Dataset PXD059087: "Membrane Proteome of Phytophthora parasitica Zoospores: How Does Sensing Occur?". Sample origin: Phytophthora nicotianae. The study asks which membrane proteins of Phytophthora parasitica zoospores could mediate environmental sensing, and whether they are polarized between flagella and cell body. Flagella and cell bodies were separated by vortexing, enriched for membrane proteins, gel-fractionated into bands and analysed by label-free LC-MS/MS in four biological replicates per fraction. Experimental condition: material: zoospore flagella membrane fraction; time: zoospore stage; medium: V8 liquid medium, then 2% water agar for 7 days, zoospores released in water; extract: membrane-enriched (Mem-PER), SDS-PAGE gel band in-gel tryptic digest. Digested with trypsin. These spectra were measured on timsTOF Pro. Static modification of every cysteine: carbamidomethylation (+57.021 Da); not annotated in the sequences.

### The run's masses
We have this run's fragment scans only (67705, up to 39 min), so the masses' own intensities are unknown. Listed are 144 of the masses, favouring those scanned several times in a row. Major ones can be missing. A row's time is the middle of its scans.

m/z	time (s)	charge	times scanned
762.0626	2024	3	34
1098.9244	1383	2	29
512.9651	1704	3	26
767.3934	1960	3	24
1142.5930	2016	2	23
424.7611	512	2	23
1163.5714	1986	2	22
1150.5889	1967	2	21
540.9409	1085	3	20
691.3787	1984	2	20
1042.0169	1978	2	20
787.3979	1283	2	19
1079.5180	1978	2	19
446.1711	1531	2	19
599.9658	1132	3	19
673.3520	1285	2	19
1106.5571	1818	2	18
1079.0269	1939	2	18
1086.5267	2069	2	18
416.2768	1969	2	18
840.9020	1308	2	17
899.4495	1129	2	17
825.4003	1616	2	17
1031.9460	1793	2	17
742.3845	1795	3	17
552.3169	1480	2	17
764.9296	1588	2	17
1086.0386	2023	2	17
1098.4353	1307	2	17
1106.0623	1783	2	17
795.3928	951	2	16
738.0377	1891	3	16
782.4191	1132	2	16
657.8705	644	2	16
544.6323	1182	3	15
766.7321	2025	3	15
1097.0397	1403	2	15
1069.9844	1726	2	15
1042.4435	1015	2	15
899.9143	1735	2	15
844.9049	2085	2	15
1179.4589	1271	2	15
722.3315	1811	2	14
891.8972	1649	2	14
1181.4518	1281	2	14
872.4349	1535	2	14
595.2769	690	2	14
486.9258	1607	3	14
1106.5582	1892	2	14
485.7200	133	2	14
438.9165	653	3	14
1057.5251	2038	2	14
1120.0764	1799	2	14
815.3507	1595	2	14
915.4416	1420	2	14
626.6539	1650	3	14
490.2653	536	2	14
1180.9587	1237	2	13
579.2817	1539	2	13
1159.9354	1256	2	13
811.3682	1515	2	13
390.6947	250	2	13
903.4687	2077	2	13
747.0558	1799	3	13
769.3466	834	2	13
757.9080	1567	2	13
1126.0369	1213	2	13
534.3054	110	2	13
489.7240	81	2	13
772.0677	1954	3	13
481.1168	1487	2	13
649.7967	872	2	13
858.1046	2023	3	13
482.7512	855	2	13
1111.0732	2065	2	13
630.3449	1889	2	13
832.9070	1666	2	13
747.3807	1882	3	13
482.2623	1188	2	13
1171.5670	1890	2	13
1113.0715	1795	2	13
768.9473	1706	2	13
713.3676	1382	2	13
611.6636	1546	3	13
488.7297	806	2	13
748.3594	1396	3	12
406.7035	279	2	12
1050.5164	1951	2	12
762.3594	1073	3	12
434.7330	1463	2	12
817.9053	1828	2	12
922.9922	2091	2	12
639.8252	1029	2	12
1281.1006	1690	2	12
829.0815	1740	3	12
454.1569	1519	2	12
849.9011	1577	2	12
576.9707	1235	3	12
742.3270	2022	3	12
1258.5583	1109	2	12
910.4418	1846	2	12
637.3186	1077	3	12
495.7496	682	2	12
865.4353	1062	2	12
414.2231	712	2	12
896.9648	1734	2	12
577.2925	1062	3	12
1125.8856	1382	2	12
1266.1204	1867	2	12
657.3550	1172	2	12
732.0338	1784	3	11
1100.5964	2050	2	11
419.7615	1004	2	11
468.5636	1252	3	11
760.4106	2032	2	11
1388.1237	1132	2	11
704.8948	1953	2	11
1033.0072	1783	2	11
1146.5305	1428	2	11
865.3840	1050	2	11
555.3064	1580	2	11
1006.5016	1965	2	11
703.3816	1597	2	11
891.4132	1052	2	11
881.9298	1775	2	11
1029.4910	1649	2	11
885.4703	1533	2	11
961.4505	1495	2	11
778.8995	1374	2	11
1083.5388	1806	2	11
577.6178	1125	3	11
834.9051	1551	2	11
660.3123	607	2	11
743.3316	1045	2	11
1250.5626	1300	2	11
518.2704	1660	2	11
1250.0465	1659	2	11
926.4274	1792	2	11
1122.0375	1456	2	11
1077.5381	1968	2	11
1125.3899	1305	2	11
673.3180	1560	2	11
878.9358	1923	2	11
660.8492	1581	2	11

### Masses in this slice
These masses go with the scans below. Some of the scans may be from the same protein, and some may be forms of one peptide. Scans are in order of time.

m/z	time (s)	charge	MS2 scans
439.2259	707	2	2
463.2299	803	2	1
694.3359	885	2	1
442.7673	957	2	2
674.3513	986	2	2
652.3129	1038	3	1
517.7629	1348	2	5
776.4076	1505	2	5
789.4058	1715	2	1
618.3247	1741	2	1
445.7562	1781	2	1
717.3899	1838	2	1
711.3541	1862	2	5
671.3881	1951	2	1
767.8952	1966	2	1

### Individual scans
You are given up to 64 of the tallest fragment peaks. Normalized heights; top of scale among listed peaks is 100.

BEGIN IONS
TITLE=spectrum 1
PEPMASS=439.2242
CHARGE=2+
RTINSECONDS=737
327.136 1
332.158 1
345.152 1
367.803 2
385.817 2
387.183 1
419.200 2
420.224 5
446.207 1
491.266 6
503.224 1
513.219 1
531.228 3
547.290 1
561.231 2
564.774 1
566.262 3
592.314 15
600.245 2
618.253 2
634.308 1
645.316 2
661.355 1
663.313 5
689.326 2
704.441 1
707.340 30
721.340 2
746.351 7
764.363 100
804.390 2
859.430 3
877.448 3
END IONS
Peak identities:
b4	387.183
y3	420.224
int(TAWS)	446.207
y4	491.266
y5	592.314
y6-H2O	689.326
y6	707.340
y7-H2O	746.351
y7	764.363
p	877.448
First choice: LGDTAWSK
Est. probability: 0.99
Other possibilities: none
Source protein: Trafficking protein particle complex subunit (L917_09397, W2L4F4)

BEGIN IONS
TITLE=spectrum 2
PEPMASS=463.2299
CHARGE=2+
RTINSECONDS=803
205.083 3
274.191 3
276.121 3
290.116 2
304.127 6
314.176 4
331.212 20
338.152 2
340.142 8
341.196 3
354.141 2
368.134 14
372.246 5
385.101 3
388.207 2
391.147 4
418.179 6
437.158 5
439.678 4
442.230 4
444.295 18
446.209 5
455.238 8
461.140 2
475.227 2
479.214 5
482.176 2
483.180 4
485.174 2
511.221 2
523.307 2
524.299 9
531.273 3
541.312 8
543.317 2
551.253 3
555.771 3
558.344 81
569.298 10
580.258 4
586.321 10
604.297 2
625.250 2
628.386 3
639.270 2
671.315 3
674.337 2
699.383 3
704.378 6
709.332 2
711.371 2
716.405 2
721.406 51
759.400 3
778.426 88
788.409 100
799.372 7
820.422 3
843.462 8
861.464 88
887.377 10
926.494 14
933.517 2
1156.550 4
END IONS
Peak identities:
y2	274.191
y3	331.212
a3	340.142
b3	368.134
b4-CH4SO	418.179
y4	444.295
b4	482.176
y5-NH3	541.312
y5	558.344
y6-NH3	704.378
y6	721.406
y7	778.426
First choice: M[Oxidation]GYNIGVR
Est. probability: 0.99
Other possibilities: none
Source protein: Trafficking protein particle complex subunit (L917_09397, W2L4F4)

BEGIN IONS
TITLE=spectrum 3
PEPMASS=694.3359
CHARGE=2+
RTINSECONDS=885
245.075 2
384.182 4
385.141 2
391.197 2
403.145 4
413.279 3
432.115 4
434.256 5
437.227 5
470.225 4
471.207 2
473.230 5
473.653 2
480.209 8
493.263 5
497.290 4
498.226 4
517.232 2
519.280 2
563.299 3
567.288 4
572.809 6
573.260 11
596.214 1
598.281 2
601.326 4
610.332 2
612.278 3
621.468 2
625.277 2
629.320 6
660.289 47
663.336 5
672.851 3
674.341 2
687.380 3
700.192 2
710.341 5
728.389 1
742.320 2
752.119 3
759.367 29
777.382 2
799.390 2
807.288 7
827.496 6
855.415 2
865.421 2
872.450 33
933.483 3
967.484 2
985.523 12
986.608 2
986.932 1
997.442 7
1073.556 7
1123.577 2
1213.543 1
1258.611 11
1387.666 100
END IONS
Peak identities:
b2	245.075
b4-H2O	385.141
b4	403.145
int(SLLV)	413.279
y8++	493.263
b5-H2O	498.226
y10-H2O++	563.299
y4	573.260
b11-H2O++	598.281
b6	629.320
y5	660.289
b7	728.389
y6-NH3	742.320
y6	759.367
y7-NH3	855.415
y7	872.450
y8	985.523
b11	1213.543
y11	1258.611
p	1387.666
First choice: EDASLLVSTCHR
Est. probability: 0.99
Other possibilities: none
Source protein: Phosphoacetylglucosamine mutase (L914_03026, W2NZU1)

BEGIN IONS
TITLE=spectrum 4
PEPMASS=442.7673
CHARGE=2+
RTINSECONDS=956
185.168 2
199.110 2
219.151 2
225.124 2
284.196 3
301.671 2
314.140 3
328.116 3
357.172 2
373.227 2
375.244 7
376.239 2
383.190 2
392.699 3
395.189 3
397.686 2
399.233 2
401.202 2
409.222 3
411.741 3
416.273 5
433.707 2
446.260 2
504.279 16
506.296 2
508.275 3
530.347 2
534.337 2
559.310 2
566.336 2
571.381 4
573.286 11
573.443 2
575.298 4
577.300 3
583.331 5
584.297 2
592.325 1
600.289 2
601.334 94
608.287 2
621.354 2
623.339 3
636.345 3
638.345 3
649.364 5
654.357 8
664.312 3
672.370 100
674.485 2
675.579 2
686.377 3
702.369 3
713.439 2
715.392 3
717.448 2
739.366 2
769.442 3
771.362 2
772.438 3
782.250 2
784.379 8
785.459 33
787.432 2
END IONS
Peak identities:
a2	185.168
b3	284.196
y4	504.279
y5-H2O	583.331
y5-NH3	584.297
y5	601.334
y6-H2O	654.357
y6	672.370
y7	785.459
First choice: VLAPESLR
Est. probability: 0.98
Other possibilities: none
Source protein: Phosphoacetylglucosamine mutase (L914_03026, W2NZU1)

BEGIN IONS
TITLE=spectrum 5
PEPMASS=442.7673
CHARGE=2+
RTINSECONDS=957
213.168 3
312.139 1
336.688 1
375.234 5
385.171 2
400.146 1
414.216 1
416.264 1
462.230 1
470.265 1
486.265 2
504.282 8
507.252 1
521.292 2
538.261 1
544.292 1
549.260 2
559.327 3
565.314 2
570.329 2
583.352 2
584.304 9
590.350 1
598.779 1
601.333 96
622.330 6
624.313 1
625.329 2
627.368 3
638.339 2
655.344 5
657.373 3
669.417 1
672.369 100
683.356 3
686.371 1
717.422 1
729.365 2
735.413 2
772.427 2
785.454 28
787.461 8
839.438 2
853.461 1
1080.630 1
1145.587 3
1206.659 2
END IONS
The same precursor as scan 4 and at about the same time. The peaks in common include scan 4's y4, y5, y6 and y7.
Peak identities:
y6++	336.688
y3	375.234
int(APES)	385.171
y4-H2O	486.265
y4	504.282
y5-NH3	584.304
y5	601.333
y6-NH3	655.344
y6	672.369
y7	785.454
First choice: VLAPESLR
Est. probability: 0.99
Other possibilities: none
Source protein: Phosphoacetylglucosamine mutase (L914_03026, W2NZU1)

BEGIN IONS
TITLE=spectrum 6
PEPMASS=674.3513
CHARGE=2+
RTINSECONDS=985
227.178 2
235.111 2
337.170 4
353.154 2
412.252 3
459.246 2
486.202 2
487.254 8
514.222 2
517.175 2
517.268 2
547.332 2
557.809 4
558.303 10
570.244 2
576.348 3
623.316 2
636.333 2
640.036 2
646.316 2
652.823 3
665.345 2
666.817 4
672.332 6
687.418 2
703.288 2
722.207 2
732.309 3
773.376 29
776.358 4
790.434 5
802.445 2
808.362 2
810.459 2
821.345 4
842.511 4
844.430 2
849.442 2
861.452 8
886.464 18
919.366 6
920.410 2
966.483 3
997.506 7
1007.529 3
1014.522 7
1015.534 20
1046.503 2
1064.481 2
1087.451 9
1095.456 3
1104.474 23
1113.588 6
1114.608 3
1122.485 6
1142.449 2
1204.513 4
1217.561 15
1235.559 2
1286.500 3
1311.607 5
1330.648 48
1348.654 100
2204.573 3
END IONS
Peak identities:
b2	235.111
y4	487.254
b5-NH3	558.303
p-H2O++	665.345
y6	672.332
y7	773.376
b8-NH3	844.430
b8	861.452
y8	886.464
y9-NH3	997.506
y9	1014.522
y10	1113.588
First choice: YAVQLTNAPQDK
Est. probability: 0.99
Other possibilities: none
Source protein: Phosphoacetylglucosamine mutase (L914_03026, W2NZU1)

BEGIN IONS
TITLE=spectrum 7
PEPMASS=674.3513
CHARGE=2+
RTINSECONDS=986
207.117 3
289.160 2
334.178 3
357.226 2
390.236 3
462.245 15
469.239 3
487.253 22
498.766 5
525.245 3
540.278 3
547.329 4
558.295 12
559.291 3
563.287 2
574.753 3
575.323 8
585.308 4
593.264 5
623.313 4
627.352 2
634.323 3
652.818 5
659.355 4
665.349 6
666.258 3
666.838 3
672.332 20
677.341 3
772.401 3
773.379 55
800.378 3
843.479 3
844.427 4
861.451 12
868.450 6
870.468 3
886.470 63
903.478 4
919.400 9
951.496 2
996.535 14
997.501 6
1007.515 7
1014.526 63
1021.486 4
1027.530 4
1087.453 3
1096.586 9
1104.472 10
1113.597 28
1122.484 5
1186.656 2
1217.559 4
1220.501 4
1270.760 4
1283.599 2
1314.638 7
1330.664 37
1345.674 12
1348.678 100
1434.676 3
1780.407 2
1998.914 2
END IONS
Same precursor as scan 6 and at about the same time. Shared peaks include that scan's b8, y4, y6, y7, y8, y9 and y10.
Peak identities:
a2	207.117
b3	334.178
y4-H2O	469.239
y4	487.253
y9-H2O++	498.766
y5-H2O	540.278
a5	547.329
y5	558.295
b5	575.323
p-H2O++	665.349
y6	672.332
b7-H2O	772.401
y7	773.379
b8-NH3	844.427
b8	861.451
y8-H2O	868.450
y8	886.470
y9-NH3	997.501
y9	1014.526
y10	1113.597
First choice: YAVQLTNAPQDK
Est. probability: 0.99
Other possibilities: none
Source protein: Phosphoacetylglucosamine mutase (L914_03026, W2NZU1)

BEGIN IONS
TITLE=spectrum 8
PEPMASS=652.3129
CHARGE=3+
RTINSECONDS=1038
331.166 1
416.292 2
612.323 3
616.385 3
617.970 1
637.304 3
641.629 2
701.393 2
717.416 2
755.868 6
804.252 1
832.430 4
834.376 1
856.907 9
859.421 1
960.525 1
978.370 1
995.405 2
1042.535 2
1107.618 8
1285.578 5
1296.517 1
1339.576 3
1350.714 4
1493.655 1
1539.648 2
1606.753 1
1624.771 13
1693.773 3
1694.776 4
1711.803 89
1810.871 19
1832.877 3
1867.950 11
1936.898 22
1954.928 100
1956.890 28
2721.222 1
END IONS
Peak identities:
b4	331.166
y4	416.292
y7	717.416
y13++	755.868
y8	832.430
y9	960.525
b9-NH3	978.370
b9	995.405
y10	1107.618
b12	1339.576
y12	1350.714
b14	1539.648
y14-H2O	1606.753
y14	1624.771
y15-H2O	1693.773
y15-NH3	1694.776
y15	1711.803
y16	1810.871
p	1954.928
First choice: SGVSNCQDFKDTAEVVAK
Est. probability: 0.99
Other possibilities: none
Source protein: Trafficking protein particle complex subunit (L917_09397, W2L4F4)

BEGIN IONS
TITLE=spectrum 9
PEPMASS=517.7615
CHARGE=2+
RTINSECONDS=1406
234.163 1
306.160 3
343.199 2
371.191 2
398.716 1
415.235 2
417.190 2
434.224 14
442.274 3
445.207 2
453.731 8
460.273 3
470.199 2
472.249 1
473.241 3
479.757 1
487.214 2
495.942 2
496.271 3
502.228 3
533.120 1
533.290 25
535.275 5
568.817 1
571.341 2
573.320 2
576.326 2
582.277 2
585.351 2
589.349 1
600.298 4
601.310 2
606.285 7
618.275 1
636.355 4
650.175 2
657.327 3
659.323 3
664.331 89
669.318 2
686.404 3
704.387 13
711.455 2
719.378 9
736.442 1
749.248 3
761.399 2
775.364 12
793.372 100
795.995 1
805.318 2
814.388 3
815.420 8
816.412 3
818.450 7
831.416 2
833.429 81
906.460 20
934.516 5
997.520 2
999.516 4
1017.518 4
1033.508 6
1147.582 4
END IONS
Peak identities:
y2	306.160
a4	343.199
b4	371.191
y3-NH3	417.190
y3	434.224
y7++	453.731
b5	502.228
y4	533.290
b6	601.310
y5	664.331
y6-H2O	775.364
y6	793.372
y7	906.460
First choice: GALEMVQMR
Est. probability: 0.99
Other possibilities: none
Source protein: Trafficking protein particle complex subunit (L917_09397, W2L4F4)

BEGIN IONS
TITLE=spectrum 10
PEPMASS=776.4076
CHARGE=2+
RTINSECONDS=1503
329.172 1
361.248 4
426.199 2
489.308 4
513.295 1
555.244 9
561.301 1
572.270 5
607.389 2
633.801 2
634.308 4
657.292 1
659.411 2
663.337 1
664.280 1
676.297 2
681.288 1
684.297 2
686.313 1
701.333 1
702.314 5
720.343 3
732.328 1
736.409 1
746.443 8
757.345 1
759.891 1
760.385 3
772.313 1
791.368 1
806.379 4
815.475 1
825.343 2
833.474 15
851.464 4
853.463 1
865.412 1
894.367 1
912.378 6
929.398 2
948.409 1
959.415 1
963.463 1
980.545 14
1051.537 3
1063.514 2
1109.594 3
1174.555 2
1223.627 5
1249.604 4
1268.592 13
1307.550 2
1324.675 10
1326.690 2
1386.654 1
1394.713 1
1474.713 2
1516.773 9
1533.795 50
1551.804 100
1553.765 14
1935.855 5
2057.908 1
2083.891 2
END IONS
Peak identities:
y3	361.248
b4-NH3	426.199
y4	489.308
b5-NH3	555.244
b5	572.270
y6	659.411
b6-H2O	701.333
b6-NH3	702.314
y7	746.443
b7	806.379
y8-H2O	815.475
y8	833.474
y9	980.545
b10	1063.514
y10	1109.594
b11-NH3	1174.555
y11	1223.627
y12	1324.675
p	1551.804
First choice: QVTNEFSSAVQITK
Est. probability: 0.99
Other possibilities: none
Source protein: Hyaluronan/mRNA-binding protein domain-containing protein (AM587_10010807, A0A0W8C460)

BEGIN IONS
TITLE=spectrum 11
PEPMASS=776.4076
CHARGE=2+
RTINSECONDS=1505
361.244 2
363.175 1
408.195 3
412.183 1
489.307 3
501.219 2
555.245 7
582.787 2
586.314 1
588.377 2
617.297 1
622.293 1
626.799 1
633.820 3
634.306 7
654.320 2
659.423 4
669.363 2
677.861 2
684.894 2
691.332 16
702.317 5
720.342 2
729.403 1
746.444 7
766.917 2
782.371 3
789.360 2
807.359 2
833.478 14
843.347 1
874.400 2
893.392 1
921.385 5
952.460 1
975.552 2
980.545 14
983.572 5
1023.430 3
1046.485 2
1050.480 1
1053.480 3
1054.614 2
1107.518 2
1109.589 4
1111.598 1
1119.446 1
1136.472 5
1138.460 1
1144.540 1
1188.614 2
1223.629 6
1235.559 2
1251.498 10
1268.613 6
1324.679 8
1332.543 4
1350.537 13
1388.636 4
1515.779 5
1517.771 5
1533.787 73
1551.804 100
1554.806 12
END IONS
The same precursor as scan 10 and at about the same time. The peaks in common include scan 10's y3, y4, y7, y8, y9, y10, y11 and y12.
Peak identities:
y3	361.244
y4	489.307
b5-NH3	555.245
y5	588.377
b6-NH3	702.317
y7	746.444
y8	833.478
b8	893.392
y9	980.545
b10-NH3	1046.485
y10	1109.589
y11	1223.629
y12	1324.679
p	1551.804
First choice: QVTNEFSSAVQITK
Est. probability: 0.99
Other possibilities: none
Source protein: Hyaluronan/mRNA-binding protein domain-containing protein (AM587_10010807, A0A0W8C460)

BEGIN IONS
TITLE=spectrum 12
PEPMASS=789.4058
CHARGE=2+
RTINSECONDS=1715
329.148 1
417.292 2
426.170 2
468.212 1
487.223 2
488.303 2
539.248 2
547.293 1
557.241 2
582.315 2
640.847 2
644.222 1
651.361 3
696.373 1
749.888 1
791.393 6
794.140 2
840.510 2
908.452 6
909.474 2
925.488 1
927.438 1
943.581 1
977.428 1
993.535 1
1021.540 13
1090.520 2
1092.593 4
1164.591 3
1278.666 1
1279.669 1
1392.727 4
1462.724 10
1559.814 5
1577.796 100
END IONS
Peak identities:
b5-H2O	468.212
y4	488.303
b6-H2O	539.248
y10++	582.315
y5	651.361
y12++	696.373
y7	908.452
b9	927.438
y8	1021.540
b10	1090.520
y9	1092.593
y11	1278.666
y11 iso1	1279.669
p	1577.796
First choice: DALDAALQEYANKR
Est. probability: 0.99
Other possibilities: none
Source protein: Phosphoacetylglucosamine mutase (L914_03026, W2NZU1)

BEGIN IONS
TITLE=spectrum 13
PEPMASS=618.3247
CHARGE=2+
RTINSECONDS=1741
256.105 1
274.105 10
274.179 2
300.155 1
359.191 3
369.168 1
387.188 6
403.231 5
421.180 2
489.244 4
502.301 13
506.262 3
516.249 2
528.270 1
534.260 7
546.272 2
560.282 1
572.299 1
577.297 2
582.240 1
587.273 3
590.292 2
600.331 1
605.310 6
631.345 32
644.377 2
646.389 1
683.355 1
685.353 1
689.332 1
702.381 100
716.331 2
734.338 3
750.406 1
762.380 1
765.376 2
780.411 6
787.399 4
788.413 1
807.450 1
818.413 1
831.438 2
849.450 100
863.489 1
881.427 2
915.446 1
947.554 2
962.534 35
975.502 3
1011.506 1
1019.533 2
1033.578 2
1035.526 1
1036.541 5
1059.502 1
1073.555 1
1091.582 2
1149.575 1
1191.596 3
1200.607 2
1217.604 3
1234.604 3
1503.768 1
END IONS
Peak identities:
b3	274.105
int(GEL)	300.155
a4	359.191
b4	387.188
y3	403.231
y4	502.301
a5	506.262
b5-H2O	516.249
b5	534.260
y5	631.345
y6-NH3	685.353
y6	702.381
b7-H2O	716.331
b7	734.338
y7-H2O	831.438
y7	849.450
y8	962.534
y9	1091.582
First choice: SGELFAEVEVR
Est. probability: 0.99
Other possibilities: none
Source protein: Hyaluronan/mRNA-binding protein domain-containing protein (AM587_10010807, A0A0W8C460)

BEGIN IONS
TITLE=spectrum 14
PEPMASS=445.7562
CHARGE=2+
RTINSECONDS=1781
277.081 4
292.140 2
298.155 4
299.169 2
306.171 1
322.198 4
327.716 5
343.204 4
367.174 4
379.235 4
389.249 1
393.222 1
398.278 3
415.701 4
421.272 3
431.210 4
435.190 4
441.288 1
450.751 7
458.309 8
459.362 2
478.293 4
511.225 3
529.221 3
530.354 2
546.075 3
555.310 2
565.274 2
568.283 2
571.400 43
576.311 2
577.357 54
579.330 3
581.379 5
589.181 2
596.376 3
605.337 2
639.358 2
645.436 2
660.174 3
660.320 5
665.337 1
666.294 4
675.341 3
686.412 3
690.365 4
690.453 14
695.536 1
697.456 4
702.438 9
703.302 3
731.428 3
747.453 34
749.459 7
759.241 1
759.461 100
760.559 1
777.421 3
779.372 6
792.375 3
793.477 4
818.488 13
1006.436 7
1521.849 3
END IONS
Peak identities:
y6-NH3++	343.204
y4-NH3	441.288
y4	458.309
y5	571.400
y6	702.438
y7	759.461
First choice: MGMLAVLR
Est. probability: 0.50
Other possibilities: none
Source protein: Phosphoacetylglucosamine mutase (L914_03026, W2NZU1), if the peptide is right

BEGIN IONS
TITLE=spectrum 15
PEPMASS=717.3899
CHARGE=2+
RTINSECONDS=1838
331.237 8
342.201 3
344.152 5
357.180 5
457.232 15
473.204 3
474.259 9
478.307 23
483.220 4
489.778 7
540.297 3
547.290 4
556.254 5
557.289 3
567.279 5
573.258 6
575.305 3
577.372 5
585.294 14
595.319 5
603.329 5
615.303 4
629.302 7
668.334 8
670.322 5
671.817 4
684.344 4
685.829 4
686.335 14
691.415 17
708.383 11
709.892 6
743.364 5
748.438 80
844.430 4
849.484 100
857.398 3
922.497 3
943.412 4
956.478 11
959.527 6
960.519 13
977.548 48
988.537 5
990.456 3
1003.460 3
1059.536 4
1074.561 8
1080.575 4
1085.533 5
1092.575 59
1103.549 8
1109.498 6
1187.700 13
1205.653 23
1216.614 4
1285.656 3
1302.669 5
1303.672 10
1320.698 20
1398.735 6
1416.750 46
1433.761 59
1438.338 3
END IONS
Peak identities:
y3	331.237
b3	342.201
int(LDQ)	357.180
b4	457.232
y4	478.307
b5-H2O	567.279
y5	577.372
b5	585.294
y11++	603.329
b6-H2O	668.334
b6	686.335
y6	691.415
p-H2O++	708.383
b7	743.364
y7	748.438
y8	849.484
b8	857.398
b9	956.478
y9-H2O	959.527
y9-NH3	960.519
y9	977.548
y10-H2O	1074.561
b10-H2O	1085.533
y10	1092.575
b10	1103.549
y11	1205.653
b11	1216.614
y12-H2O	1302.669
y12-NH3	1303.672
y12	1320.698
p	1433.761
First choice: IDLDQTGNVFIAK
Est. probability: 0.99
Other possibilities: none
Source protein: Phosphoacetylglucosamine mutase (L914_03026, W2NZU1)

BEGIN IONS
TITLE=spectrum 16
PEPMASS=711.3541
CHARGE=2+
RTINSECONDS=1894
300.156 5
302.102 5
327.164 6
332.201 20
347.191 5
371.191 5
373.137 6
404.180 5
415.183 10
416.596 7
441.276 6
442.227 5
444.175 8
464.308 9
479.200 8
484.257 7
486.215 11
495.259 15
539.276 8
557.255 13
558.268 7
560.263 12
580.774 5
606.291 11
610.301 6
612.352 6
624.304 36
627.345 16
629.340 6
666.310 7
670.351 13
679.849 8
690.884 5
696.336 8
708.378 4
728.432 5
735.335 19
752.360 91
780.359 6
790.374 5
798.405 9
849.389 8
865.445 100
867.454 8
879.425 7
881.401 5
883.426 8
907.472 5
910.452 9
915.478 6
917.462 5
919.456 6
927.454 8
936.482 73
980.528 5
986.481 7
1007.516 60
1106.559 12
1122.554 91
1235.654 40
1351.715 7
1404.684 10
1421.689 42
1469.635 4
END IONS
Against scan 12, this peptide measures about 156.10 Da lighter. Shared peaks include that scan's b9. Moved by the same mass: scan 12's y5 to 495.259 (y4 here), y7 to 752.360 (y6 here), y8 to 865.445 (y7 here), y9 to 936.482 (y8 here), y11 to 1122.554 (y10 here).
Peak identities:
b3	300.156
int(LQE)	371.191
b4	415.183
b5	486.215
y4	495.259
b6	557.255
y5-H2O	606.291
y5	624.304
b7	670.351
y6-NH3	735.335
y6	752.360
b8	798.405
y7	865.445
y8-NH3	919.456
b9	927.454
y8	936.482
y9	1007.516
y10	1122.554
p	1421.689
First choice: DALDAALQEYANK
Est. probability: 0.99
Other possibilities: none
Source protein: Phosphoacetylglucosamine mutase (L914_03026, W2NZU1)

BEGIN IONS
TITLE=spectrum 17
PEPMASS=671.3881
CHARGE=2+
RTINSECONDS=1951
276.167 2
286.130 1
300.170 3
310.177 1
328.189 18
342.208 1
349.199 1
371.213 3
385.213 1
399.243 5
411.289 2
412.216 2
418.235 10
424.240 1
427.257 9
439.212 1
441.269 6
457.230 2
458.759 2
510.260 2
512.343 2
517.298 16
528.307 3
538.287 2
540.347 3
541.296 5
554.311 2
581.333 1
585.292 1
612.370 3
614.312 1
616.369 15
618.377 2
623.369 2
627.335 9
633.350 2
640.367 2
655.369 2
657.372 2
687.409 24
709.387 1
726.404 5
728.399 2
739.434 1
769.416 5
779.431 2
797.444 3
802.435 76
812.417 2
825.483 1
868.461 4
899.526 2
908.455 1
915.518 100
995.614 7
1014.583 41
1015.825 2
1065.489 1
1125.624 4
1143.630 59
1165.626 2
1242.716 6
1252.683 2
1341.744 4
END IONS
Peak identities:
y6-NH3++	300.170
b3-H2O	310.177
b3	328.189
int(DAVV)	385.213
y4	418.235
b4	427.257
int(EVLD)	457.230
a5	512.343
y5	517.298
b5	540.347
y6	616.369
b6	655.369
y7	687.409
b7	726.404
y8	802.435
b8	825.483
y9	915.518
y10	1014.583
y11-H2O	1125.624
y11	1143.630
y12	1242.716
First choice: VVEVLDAVVAAEK
Est. probability: 0.99
Other possibilities: none
Source protein: Phosphoacetylglucosamine mutase (L914_03026, W2NZU1)

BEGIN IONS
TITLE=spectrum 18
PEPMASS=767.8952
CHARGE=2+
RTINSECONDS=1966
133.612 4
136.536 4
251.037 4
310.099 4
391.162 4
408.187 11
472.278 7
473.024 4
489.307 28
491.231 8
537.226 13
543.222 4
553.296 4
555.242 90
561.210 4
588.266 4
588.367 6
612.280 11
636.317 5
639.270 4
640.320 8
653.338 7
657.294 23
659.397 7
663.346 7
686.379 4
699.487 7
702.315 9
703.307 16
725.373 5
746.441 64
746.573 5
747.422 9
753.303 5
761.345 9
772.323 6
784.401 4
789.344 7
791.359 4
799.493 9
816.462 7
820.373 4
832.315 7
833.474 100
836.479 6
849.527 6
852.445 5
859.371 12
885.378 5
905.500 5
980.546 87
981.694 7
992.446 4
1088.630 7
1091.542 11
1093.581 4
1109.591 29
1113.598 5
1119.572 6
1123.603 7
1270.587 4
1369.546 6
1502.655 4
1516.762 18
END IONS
Compared with scan 10, this peptide measures about 17.02 Da lighter. Shared peaks include scan 10's y4, y6, y7, y8, y9 and y10. Shifted by that mass: scan 10's b5 to 555.242, b7 to 789.344.
Peak identities:
int(NEF)	391.162
b4-H2O	408.187
y4-NH3	472.278
y4	489.307
b5-H2O	537.226
b5	555.242
y5	588.367
y6	659.397
b6	702.315
y7	746.441
a7	761.345
b7-NH3	772.323
b7	789.344
y8-NH3	816.462
y8	833.474
y9	980.546
y10	1109.591
b12-NH3	1270.587
First choice: [Gln->pyro-Glu]-QVTNEFSSAVQITK
Est. probability: 0.99
Other possibilities: none
Source protein: Hyaluronan/mRNA-binding protein domain-containing protein (AM587_10010807, A0A0W8C460)

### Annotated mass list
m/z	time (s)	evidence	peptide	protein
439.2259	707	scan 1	LGDTAWSK	Trafficking protein particle complex subunit (W2L4F4)
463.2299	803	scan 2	M[Oxidation]GYNIGVR	Trafficking protein particle complex subunit (W2L4F4)
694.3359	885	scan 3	EDASLLVSTCHR	Phosphoacetylglucosamine mutase (W2NZU1)
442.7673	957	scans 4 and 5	VLAPESLR	Phosphoacetylglucosamine mutase (W2NZU1)
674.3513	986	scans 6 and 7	YAVQLTNAPQDK	Phosphoacetylglucosamine mutase (W2NZU1)
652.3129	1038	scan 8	SGVSNCQDFKDTAEVVAK	Trafficking protein particle complex subunit (W2L4F4)
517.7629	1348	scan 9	GALEMVQMR	Trafficking protein particle complex subunit (W2L4F4)
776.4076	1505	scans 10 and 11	QVTNEFSSAVQITK	Hyaluronan/mRNA-binding protein domain-containing protein (A0A0W8C460)
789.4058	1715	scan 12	DALDAALQEYANKR	Phosphoacetylglucosamine mutase (W2NZU1)
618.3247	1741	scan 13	SGELFAEVEVR	Hyaluronan/mRNA-binding protein domain-containing protein (A0A0W8C460)
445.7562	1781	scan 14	MGMLAVLR (uncertain)	Phosphoacetylglucosamine mutase (W2NZU1), if the peptide is right
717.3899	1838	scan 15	IDLDQTGNVFIAK	Phosphoacetylglucosamine mutase (W2NZU1)
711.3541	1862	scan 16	DALDAALQEYANK	Phosphoacetylglucosamine mutase (W2NZU1)
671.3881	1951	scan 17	VVEVLDAVVAAEK	Phosphoacetylglucosamine mutase (W2NZU1)
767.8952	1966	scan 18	[Gln->pyro-Glu]-QVTNEFSSAVQITK	Hyaluronan/mRNA-binding protein domain-containing protein (A0A0W8C460)

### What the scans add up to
- Scans 1, 2, 8 and 9: 4 peptides of Trafficking protein particle complex subunit (L917_09397, W2L4F4). These scans cover residues 10-17, 54-61, 70-87 and 145-153 of its 190 residues.
- Scans 3, 4, 5, 6, 7, 12, 15, 16 and 17: 7 peptides of Phosphoacetylglucosamine mutase (L914_03026, W2NZU1). These scans cover residues 37-48, 97-134 and 487-508 of its 561 residues. Scan 14 may belong here too.
- Scans 10, 11, 13 and 18: 2 peptides of Hyaluronan/mRNA-binding protein domain-containing protein (AM587_10010807, A0A0W8C460). These scans cover residues 167-191 of its 280 residues.